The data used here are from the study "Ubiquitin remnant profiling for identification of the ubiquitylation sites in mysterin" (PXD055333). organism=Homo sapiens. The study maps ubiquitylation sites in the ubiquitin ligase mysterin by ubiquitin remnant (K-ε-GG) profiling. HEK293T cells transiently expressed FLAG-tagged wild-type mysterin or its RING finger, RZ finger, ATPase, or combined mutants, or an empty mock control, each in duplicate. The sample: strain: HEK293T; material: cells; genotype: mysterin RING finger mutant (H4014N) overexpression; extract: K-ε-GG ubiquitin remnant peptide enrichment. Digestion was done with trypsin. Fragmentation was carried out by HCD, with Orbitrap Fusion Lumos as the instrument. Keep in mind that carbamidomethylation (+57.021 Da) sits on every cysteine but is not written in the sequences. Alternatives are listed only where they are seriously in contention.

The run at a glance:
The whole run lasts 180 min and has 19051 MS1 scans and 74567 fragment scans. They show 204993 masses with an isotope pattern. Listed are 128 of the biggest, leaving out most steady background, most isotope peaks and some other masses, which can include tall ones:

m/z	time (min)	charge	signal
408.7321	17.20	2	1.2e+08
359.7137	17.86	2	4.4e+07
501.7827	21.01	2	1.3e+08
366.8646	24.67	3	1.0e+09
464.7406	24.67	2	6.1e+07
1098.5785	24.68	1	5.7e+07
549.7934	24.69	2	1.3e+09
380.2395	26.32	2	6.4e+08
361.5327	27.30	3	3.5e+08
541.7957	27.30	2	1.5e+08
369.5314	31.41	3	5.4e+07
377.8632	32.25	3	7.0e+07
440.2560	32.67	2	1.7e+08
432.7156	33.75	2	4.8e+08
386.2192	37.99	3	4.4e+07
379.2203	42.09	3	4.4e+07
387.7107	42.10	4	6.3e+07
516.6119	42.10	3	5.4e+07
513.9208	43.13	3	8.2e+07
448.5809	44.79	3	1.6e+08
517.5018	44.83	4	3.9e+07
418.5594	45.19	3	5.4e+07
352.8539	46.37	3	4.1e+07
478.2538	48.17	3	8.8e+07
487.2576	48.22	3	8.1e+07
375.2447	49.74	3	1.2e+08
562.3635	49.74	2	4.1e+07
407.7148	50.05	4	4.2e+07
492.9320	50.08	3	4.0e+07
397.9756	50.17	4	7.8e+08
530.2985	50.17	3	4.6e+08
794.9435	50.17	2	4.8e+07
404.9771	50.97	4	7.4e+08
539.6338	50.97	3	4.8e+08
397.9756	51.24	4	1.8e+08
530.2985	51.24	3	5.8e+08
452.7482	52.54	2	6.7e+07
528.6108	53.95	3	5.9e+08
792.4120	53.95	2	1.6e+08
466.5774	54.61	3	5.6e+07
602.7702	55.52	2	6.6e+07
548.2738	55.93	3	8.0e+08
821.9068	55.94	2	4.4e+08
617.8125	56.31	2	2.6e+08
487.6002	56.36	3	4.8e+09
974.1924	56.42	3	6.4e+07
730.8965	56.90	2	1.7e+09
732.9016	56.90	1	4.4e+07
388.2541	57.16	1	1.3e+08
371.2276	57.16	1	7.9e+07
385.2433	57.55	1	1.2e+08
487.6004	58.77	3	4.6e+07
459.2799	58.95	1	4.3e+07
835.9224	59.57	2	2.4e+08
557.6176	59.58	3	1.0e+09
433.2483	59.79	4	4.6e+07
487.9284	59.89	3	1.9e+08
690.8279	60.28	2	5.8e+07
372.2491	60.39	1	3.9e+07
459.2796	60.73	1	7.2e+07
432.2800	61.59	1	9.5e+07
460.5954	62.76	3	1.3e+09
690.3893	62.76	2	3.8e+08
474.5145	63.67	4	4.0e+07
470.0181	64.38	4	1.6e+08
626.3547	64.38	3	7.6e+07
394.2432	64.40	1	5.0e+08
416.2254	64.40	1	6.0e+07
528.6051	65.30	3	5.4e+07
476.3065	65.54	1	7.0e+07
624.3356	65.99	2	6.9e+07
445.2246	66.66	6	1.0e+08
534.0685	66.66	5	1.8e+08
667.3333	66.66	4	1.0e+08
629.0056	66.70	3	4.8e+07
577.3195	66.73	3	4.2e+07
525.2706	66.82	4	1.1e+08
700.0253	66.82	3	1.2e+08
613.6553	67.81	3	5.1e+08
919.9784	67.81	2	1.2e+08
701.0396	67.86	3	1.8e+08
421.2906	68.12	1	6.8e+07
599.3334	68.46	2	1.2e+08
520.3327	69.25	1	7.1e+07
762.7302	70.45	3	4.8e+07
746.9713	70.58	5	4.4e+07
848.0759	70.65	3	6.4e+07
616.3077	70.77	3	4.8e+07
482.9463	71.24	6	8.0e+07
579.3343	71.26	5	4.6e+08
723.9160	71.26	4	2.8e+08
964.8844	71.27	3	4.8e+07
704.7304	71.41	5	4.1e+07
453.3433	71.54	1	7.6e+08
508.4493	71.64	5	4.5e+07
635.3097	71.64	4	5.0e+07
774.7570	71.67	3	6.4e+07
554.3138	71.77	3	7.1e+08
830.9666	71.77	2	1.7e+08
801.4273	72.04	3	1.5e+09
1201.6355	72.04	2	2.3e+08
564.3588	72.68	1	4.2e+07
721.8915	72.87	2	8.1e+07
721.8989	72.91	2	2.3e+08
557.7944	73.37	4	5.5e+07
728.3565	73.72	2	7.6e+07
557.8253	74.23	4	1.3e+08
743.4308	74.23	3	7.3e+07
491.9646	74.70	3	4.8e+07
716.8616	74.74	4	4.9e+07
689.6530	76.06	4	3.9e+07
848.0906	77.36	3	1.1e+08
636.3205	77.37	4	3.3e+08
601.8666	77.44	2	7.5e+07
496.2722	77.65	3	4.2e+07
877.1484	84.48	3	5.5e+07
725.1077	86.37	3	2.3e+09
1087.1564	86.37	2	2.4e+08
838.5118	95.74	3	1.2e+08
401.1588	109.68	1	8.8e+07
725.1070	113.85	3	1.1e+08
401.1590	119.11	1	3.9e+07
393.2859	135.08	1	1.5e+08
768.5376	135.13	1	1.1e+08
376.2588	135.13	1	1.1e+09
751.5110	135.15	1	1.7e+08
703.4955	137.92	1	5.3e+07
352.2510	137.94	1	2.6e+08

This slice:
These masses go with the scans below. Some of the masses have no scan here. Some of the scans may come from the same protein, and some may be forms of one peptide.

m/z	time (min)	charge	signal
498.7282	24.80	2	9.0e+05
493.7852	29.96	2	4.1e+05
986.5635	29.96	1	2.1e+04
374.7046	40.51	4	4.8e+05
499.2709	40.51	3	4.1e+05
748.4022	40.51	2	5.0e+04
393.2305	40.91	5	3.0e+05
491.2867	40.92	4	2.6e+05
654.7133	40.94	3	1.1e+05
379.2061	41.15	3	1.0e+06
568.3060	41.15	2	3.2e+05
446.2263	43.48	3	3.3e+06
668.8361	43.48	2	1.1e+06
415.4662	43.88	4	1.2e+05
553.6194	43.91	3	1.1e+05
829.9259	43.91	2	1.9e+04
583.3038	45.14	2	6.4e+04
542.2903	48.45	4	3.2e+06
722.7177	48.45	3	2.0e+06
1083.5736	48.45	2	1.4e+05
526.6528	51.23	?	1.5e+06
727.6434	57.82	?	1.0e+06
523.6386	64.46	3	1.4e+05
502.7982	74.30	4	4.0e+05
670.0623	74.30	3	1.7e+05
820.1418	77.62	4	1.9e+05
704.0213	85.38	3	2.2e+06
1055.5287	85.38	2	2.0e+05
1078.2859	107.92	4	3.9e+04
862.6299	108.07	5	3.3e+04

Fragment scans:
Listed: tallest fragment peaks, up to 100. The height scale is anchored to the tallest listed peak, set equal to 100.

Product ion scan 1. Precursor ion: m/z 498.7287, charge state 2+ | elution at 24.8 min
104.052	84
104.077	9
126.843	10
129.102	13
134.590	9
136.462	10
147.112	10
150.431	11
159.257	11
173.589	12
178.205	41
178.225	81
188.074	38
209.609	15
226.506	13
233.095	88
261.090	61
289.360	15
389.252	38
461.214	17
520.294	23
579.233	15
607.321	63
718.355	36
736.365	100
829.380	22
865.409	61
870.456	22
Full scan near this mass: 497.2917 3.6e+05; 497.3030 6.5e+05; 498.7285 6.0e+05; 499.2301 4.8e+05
Interpretation: MEESMK[+114.0429]K
Estimated probability: 98%
Protein: Heterogeneous nuclear ribonucleoprotein M (HNRNPM, P52272)
Peak identities:
- 147.11: y1
- 389.25: y2
- 520.29: y3
- 607.32: y4
- 736.37: y5
- 865.41: y6
- 261.09: b2
- 129.10: y1-H2O
- 718.36: y5-H2O
- 233.10: a2
- 461.21: internal-SMK[+114.0429]
- 104.05: imm. M

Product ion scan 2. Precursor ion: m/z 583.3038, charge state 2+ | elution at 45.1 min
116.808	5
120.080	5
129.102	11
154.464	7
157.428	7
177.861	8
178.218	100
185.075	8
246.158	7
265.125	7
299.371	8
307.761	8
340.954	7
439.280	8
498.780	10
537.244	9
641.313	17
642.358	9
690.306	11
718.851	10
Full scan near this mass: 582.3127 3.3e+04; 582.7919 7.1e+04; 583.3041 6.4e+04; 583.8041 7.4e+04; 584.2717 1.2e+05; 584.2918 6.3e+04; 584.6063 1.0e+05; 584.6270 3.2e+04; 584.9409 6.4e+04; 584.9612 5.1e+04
Interpretation: no confident match

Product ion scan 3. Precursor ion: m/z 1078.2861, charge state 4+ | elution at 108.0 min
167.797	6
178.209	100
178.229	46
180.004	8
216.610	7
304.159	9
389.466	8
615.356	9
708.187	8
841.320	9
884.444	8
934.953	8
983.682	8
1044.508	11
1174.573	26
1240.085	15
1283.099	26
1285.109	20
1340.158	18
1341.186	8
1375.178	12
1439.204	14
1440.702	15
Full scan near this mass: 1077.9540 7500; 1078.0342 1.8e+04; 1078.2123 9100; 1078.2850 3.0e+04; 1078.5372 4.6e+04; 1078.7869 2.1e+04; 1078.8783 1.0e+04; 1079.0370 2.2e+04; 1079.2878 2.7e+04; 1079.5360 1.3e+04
Interpretation: GIGTVTFEQSIEAVQAISMFNGQLLFDRPMHVK[+114.0429]MDER with an M+1 precursor
Estimated probability: 55%
Other candidates: anything else [45%]
Protein: Heterogeneous nuclear ribonucleoprotein M (HNRNPM, P52272), if the peptide is right
Peak identities:
- 304.16: y2
- 1283.10: y20 2+
- 1375.18: y22 2+
- 1439.20: y23 2+

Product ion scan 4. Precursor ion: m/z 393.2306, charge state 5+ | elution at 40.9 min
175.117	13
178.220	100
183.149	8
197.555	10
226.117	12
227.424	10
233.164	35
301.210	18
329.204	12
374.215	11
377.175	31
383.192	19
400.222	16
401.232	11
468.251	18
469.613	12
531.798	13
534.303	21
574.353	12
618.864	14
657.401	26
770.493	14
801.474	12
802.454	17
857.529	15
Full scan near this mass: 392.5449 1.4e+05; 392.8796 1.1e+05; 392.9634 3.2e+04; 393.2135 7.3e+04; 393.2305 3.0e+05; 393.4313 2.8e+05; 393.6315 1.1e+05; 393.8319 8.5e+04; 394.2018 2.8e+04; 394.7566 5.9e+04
Interpretation: KAAEVLNK[+114.0429]HSLSGRPLK
Estimated probability: 80%
Other candidates: K[+114.0429]AAEVLNKHSLSGRPLK [10%]
The site of the modification is ambiguous.
Protein: Heterogeneous nuclear ribonucleoprotein M (HNRNPM, P52272)
Peak identities (first sequence):
- 657.40: y6
- 329.20: y6 2+
- 770.49: y7
- 857.53: y8
- 618.86: y10 2+
- 400.22: b4
- 383.19: b4-NH3

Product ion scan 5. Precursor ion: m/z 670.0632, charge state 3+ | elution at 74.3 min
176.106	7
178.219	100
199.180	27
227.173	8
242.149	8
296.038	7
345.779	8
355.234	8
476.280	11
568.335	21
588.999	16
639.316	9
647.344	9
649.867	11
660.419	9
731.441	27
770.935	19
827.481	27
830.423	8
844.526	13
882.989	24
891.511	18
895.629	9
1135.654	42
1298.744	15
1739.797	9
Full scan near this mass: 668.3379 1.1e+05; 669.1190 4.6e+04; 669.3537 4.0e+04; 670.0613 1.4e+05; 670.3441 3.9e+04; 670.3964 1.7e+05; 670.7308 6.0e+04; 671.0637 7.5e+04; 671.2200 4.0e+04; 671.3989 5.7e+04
Interpretation: LLQLK[+114.0429]YPGHLAAITLSR
Estimated probability: 99%
Protein: Actin-related protein 5 (ACTR5, Q9H9F9)
Peak identities:
- 476.28: y4
- 731.44: y7
- 844.53: y8
- 1135.65: y11
- 568.34: y11 2+
- 1298.74: y12
- 649.87: y12 2+
- 770.94: y13 2+
- 827.48: y14 2+
- 891.51: y15 2+
- 227.17: b2
- 355.23: b3
- 882.99: y15-NH3 2+
- 199.18: a2
- 242.15: internal-LQ

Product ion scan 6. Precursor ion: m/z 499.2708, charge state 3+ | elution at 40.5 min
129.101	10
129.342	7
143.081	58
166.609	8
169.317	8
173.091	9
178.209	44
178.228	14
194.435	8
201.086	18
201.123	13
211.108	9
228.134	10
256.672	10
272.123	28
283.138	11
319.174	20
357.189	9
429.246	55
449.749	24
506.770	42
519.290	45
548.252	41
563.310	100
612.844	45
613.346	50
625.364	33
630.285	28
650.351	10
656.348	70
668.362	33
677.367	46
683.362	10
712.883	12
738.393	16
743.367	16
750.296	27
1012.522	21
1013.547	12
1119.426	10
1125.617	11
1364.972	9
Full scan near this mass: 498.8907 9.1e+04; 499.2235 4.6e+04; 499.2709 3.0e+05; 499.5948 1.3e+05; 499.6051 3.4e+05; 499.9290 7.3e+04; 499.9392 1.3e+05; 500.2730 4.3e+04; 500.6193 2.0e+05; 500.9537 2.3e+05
Interpretation: AAEVLNK[+114.0429]HSLSGR
Estimated probability: 99%
Protein: Heterogeneous nuclear ribonucleoprotein M (HNRNPM, P52272)
Peak identities:
- 319.17: y3
- 519.29: y5
- 656.35: y6
- 449.75: y7 2+
- 1012.52: y8
- 506.77: y8 2+
- 1125.62: y9
- 563.31: y9 2+
- 612.84: y10 2+
- 677.37: y11 2+
- 712.88: y12 2+
- 143.08: b2
- 272.12: b3
- 668.36: y11-H2O 2+
- 173.09: internal-AE-CO
- 201.09: internal-AE
- 201.12: internal-SL
- 228.13: internal-LN
- 357.19: internal-NK[+114.0429]
- 613.35: y10 2+ M+1

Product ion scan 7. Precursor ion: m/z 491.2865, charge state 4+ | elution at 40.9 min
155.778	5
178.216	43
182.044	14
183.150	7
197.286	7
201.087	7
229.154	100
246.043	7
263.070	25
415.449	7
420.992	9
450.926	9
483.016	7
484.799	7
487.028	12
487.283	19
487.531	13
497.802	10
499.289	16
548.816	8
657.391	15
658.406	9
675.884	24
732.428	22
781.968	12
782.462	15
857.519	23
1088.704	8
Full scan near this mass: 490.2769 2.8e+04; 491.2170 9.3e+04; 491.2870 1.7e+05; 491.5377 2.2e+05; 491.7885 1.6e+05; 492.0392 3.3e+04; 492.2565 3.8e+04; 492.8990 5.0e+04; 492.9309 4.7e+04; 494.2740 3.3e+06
Interpretation: KAAEVLNK[+114.0429]HSLSGRPLK
Estimated probability: 90%
Protein: Heterogeneous nuclear ribonucleoprotein M (HNRNPM, P52272)
Peak identities:
- 857.52: y8
- 497.80: y9 2+
- 675.88: y11 2+
- 450.93: y11 3+
- 732.43: y12 2+
- 781.97: y13 2+
- 499.29: b5
- 487.03: p-NH3 4+
- 487.28: p-NH3 4+ M+1
- 487.53: p-NH3 4+ M+2

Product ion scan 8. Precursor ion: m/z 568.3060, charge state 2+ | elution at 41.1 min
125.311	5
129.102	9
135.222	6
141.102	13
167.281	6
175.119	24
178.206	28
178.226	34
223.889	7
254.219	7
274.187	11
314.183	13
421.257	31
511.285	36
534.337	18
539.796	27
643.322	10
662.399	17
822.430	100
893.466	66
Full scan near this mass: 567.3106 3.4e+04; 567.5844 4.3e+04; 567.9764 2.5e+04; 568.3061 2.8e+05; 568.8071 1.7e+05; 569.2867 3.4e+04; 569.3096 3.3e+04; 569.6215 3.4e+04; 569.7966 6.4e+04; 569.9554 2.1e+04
Interpretation: K[+114.0429]ACQIFVR
Estimated probability: 99%
Protein: Heterogeneous nuclear ribonucleoprotein M (HNRNPM, P52272)
Peak identities:
- 175.12: y1
- 274.19: y2
- 421.26: y3
- 534.34: y4
- 662.40: y5
- 822.43: y6
- 893.47: y7
- 314.18: b2

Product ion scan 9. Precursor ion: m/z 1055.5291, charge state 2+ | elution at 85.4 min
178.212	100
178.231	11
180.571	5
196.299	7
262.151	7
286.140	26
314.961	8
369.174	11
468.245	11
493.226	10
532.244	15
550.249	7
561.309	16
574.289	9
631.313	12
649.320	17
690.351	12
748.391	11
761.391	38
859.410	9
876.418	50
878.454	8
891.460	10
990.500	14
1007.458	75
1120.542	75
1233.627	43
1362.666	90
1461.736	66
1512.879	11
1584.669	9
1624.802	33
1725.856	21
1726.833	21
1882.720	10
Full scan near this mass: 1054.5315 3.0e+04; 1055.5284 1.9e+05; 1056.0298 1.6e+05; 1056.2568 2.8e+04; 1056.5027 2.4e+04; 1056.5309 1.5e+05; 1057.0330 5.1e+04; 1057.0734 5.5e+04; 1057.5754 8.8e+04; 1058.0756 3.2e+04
Interpretation: VGEVTYVELLMDAEGK[+114.0429]SR
Estimated probability: 99%
Protein: Heterogeneous nuclear ribonucleoprotein M (HNRNPM, P52272)
Peak identities:
- 262.15: y2
- 561.31: y4
- 690.35: y5
- 761.39: y6
- 876.42: y7
- 1007.46: y8
- 1120.54: y9
- 1233.63: y10
- 1362.67: y11
- 1461.74: y12
- 1624.80: y13
- 1725.86: y14
- 286.14: b3
- 649.32: b6
- 748.39: b7
- 468.25: b5-H2O
- 631.31: b6-H2O
- 493.23: internal-EVTY

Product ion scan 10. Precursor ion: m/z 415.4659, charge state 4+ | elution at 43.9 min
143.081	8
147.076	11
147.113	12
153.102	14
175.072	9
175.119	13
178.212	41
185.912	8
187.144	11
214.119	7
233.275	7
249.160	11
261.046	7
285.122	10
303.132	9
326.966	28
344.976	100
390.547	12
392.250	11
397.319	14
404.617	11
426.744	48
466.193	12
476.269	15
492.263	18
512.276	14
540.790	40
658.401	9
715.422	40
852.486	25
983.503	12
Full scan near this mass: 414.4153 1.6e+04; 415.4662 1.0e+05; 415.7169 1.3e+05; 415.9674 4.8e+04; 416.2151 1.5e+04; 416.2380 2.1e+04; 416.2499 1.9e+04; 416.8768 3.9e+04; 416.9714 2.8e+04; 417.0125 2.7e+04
Interpretation: SSQYIPMHGK[+114.0429]QIR
Estimated probability: 99%
Protein: E3 ubiquitin-protein ligase RFWD3 (RFWD3, Q6PCD5)
Peak identities:
- 175.12: y1
- 658.40: y4
- 715.42: y5
- 852.49: y6
- 426.74: y6 2+
- 492.26: y7 2+
- 540.79: y8 2+
- 175.07: b2
- 303.13: b3
- 466.19: b4
- 285.12: b3-H2O
- 147.08: a2

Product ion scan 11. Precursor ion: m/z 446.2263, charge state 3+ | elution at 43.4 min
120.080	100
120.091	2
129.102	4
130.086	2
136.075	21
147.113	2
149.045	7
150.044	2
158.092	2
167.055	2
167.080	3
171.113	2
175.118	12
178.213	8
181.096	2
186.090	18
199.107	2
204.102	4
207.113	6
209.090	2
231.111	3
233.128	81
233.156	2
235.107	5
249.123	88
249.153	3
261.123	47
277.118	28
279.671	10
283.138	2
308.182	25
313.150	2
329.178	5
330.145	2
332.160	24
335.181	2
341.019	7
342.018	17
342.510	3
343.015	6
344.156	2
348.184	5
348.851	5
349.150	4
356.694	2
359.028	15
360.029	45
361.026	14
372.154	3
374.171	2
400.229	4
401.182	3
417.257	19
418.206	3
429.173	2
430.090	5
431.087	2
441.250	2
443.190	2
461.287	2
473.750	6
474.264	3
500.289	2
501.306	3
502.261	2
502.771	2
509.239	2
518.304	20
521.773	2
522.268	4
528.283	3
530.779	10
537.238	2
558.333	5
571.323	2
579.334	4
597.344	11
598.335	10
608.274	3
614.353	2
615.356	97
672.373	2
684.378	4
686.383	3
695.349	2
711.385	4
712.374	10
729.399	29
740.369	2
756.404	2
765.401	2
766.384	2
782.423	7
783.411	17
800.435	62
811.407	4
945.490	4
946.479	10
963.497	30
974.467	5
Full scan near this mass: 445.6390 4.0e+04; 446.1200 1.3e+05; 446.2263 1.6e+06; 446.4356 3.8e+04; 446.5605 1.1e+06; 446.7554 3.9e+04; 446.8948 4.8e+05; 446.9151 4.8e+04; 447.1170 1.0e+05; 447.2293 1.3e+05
Interpretation: FEPYANPTK[+114.0429]R
Estimated probability: 99%
Protein: Heterogeneous nuclear ribonucleoprotein M (HNRNPM, P52272)
Peak identities:
- 175.12: y1
- 417.26: y2
- 518.30: y3
- 615.36: y4
- 308.18: y4 2+
- 729.40: y5
- 800.44: y6
- 963.50: y7
- 530.78: y8 2+
- 277.12: b2
- 374.17: b3
- 537.24: b4
- 608.27: b5
- 158.09: y1-NH3
- 400.23: y2-NH3
- 500.29: y3-H2O
- 597.34: y4-H2O
- 598.34: y4-NH3
- 711.39: y5-H2O
- 712.37: y5-NH3
- 356.69: y5-NH3 2+
- 782.42: y6-H2O
- 783.41: y6-NH3
- 945.49: y7-H2O
- 946.48: y7-NH3
- 521.77: y8-H2O 2+
- 522.27: y8-NH3 2+
- 249.12: a2
- 509.24: a4
- 171.11: internal-PT-CO
- 181.10: internal-PT-H2O
- 199.11: internal-PT
- 207.11: internal-YA-CO
- 233.13: internal-PY-CO
- 235.11: internal-YA
- 261.12: internal-PY
- 283.14: internal-ANP
- 313.15: internal-NPT
- 332.16: internal-PYA
- 349.15: internal-YAN
- 120.08: imm. F
- 136.08: imm. Y

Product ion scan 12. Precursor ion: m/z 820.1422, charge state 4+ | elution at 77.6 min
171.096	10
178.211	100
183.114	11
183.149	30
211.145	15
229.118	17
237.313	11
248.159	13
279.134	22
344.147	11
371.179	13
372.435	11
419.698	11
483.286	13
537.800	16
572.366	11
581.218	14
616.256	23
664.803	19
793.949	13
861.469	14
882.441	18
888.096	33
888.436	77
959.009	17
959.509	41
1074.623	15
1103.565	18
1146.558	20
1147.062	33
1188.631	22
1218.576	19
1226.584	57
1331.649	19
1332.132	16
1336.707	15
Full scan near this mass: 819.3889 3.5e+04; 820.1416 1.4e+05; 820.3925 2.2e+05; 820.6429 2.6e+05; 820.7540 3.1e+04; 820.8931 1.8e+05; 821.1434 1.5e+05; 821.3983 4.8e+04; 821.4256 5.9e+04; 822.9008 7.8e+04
Interpretation: LDDTGNPICSCQPVHTFFGGPTCK[+114.0429]LLTK
Estimated probability: 90%
Protein: E3 ubiquitin-protein ligase RFWD3 (RFWD3, Q6PCD5)
Peak identities:
- 248.16: y2
- 537.80: y8 2+
- 1188.63: y10
- 959.01: y16 2+
- 1146.56: y19 2+
- 1226.58: y20 2+
- 1331.65: y22 2+
- 888.10: y22 3+
- 229.12: b2
- 344.15: b3
- 616.26: b6
- 888.44: y22 3+ M+1
- 1147.06: y19 2+ M+1

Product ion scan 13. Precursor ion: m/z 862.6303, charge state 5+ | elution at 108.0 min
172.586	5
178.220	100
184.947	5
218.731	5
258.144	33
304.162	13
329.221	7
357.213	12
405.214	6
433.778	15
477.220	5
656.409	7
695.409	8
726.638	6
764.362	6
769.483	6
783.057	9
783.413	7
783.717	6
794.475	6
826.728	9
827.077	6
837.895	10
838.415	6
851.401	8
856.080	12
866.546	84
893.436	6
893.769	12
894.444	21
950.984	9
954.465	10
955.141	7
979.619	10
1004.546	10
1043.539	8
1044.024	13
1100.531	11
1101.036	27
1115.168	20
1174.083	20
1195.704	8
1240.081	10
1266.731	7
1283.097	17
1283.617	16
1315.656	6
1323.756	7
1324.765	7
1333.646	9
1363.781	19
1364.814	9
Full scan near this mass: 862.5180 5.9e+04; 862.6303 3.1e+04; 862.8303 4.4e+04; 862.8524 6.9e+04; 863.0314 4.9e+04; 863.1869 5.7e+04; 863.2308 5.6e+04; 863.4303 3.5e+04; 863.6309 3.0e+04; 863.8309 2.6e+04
Interpretation: GIGTVTFEQSIEAVQAISMFNGQLLFDRPMHVK[+114.0429]MDER
Estimated probability: 90%
Protein: Heterogeneous nuclear ribonucleoprotein M (HNRNPM, P52272)
Peak identities:
- 304.16: y2
- 764.36: y11 2+
- 837.90: y12 2+
- 894.44: y13 2+
- 950.98: y14 2+
- 1043.54: y16 2+
- 1100.53: y17 2+
- 1174.08: y18 2+
- 783.06: y18 3+
- 826.73: y19 3+
- 1283.10: y20 2+
- 893.44: y21 3+
- 1333.65: b13
- 1315.66: b13-H2O
- 258.14: internal-GTV
- 893.77: y21 3+ M+1
- 1101.04: y17 2+ M+1

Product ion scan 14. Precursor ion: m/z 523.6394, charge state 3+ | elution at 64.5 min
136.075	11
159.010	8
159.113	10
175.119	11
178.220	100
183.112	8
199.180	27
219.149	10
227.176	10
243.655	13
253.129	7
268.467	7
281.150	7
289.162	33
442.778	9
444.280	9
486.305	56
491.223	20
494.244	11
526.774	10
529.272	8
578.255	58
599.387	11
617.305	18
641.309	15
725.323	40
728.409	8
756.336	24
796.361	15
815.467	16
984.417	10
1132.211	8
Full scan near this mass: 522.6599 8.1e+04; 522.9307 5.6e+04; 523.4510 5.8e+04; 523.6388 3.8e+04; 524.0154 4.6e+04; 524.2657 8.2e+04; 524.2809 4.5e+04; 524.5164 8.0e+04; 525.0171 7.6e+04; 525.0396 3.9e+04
Interpretation: ILGEK[+114.0429]VSEIPLTR
Estimated probability: 99%
Protein: Bromodomain adjacent to zinc finger domain protein 2A (BAZ2A, Q9UIF9)
Peak identities:
- 175.12: y1
- 486.31: y4
- 243.66: y4 2+
- 599.39: y5
- 815.47: y7
- 728.41: y12 2+
- 227.18: b2
- 199.18: a2

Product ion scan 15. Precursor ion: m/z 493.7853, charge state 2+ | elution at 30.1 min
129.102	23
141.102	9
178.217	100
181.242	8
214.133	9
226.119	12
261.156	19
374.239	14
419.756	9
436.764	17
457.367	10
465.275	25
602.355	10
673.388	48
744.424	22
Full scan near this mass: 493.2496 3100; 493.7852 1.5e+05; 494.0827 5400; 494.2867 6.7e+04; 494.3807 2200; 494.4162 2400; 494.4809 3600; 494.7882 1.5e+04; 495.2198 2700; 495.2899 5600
Interpretation: K[+114.0429]AAEVLNK
Estimated probability: 99%
Protein: Heterogeneous nuclear ribonucleoprotein M (HNRNPM, P52272)
Peak identities:
- 261.16: y2
- 374.24: y3
- 602.36: y5
- 673.39: y6
- 744.42: y7
- 129.10: y1-H2O

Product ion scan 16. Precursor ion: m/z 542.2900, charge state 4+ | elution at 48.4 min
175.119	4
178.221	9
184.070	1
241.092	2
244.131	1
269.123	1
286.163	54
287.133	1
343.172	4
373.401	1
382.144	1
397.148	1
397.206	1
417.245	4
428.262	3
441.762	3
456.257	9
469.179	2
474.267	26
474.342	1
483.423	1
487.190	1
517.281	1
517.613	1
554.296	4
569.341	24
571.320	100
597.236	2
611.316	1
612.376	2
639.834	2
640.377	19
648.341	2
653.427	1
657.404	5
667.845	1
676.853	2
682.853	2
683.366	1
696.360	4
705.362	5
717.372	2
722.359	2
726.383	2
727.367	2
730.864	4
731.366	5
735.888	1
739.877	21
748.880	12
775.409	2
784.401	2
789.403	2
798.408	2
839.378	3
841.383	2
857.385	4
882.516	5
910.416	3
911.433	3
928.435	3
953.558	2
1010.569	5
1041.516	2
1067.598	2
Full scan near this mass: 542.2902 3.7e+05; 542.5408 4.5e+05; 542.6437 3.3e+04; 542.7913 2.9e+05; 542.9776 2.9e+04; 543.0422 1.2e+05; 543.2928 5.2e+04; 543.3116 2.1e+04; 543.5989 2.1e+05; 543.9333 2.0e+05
Interpretation: RGEIIAK[+114.0429]QGGGGGGGSVPGIER
Estimated probability: 99%
Protein: Heterogeneous nuclear ribonucleoprotein M (HNRNPM, P52272)
Peak identities:
- 175.12: y1
- 417.25: y3
- 474.27: y4
- 571.32: y5
- 286.16: y5 2+
- 343.17: b3
- 456.26: b4
- 569.34: b5
- 640.38: b6
- 882.52: b7
- 441.76: b7 2+
- 1010.57: b8
- 1067.60: b9
- 648.34: b13 2+
- 676.85: b14 2+
- 705.36: b15 2+
- 748.88: b16 2+
- 798.41: b17 2+
- 287.13: y2-NH3
- 554.30: y5-NH3
- 611.32: b12-NH3 2+
- 639.83: b13-NH3 2+
- 667.85: b14-H2O 2+
- 696.36: b15-H2O 2+
- 739.88: b16-H2O 2+
- 789.40: b17-H2O 2+
- 428.26: a4
- 397.21: internal-PGIE

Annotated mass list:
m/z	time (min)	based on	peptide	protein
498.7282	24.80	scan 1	MEESMK[+114.0429]K	HNRNPM
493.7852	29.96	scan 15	K[+114.0429]AAEVLNK	HNRNPM
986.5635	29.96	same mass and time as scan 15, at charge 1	K[+114.0429]AAEVLNK	HNRNPM
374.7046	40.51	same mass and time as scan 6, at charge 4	AAEVLNK[+114.0429]HSLSGR	HNRNPM
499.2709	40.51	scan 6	AAEVLNK[+114.0429]HSLSGR	HNRNPM
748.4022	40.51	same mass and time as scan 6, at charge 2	AAEVLNK[+114.0429]HSLSGR	HNRNPM
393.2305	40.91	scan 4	KAAEVLNK[+114.0429]HSLSGRPLK (site uncertain)	HNRNPM
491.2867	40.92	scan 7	KAAEVLNK[+114.0429]HSLSGRPLK	HNRNPM
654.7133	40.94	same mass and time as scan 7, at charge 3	KAAEVLNK[+114.0429]HSLSGRPLK	HNRNPM
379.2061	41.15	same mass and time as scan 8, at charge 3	K[+114.0429]ACQIFVR	HNRNPM
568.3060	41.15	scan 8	K[+114.0429]ACQIFVR	HNRNPM
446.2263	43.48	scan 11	FEPYANPTK[+114.0429]R	HNRNPM
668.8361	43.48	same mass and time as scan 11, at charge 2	FEPYANPTK[+114.0429]R	HNRNPM
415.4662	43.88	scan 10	SSQYIPMHGK[+114.0429]QIR	RFWD3
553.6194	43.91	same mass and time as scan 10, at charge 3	SSQYIPMHGK[+114.0429]QIR	RFWD3
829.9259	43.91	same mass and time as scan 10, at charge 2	SSQYIPMHGK[+114.0429]QIR	RFWD3
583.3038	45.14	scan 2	unknown	-
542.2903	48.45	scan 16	RGEIIAK[+114.0429]QGGGGGGGSVPGIER	HNRNPM
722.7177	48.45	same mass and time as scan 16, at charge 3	RGEIIAK[+114.0429]QGGGGGGGSVPGIER	HNRNPM
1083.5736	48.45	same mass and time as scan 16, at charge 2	RGEIIAK[+114.0429]QGGGGGGGSVPGIER	HNRNPM
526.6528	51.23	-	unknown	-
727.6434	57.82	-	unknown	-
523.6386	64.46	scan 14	ILGEK[+114.0429]VSEIPLTR	BAZ2A
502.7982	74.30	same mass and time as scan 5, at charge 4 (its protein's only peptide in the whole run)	LLQLK[+114.0429]YPGHLAAITLSR	ACTR5 (rests on one peptide)
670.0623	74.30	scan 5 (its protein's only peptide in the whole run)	LLQLK[+114.0429]YPGHLAAITLSR	ACTR5 (rests on one peptide)
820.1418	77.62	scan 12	LDDTGNPICSCQPVHTFFGGPTCK[+114.0429]LLTK	RFWD3
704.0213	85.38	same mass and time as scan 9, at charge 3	VGEVTYVELLMDAEGK[+114.0429]SR	HNRNPM
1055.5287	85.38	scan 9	VGEVTYVELLMDAEGK[+114.0429]SR	HNRNPM
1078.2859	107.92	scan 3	GIGTVTFEQSIEAVQAISMFNGQLLFDRPMHVK[+114.0429]MDER with an M+1 precursor (uncertain)	HNRNPM, if the peptide is right
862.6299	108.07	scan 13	GIGTVTFEQSIEAVQAISMFNGQLLFDRPMHVK[+114.0429]MDER	HNRNPM

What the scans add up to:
- Scans 1, 4, 6, 7, 8, 9, 11, 13, 15 and 16: 9 peptides of Heterogeneous nuclear ribonucleoprotein M (HNRNPM, P52272). These scans cover residues 61-70, 95-112, 121-143, 245-281, 382-403 and 651-658 of its 730 residues. Scan 3 may belong here too.
- Scans 10 and 12: 2 peptides of E3 ubiquitin-protein ligase RFWD3 (RFWD3, Q6PCD5). These scans cover residues 489-501 and 674-701 of its 774 residues.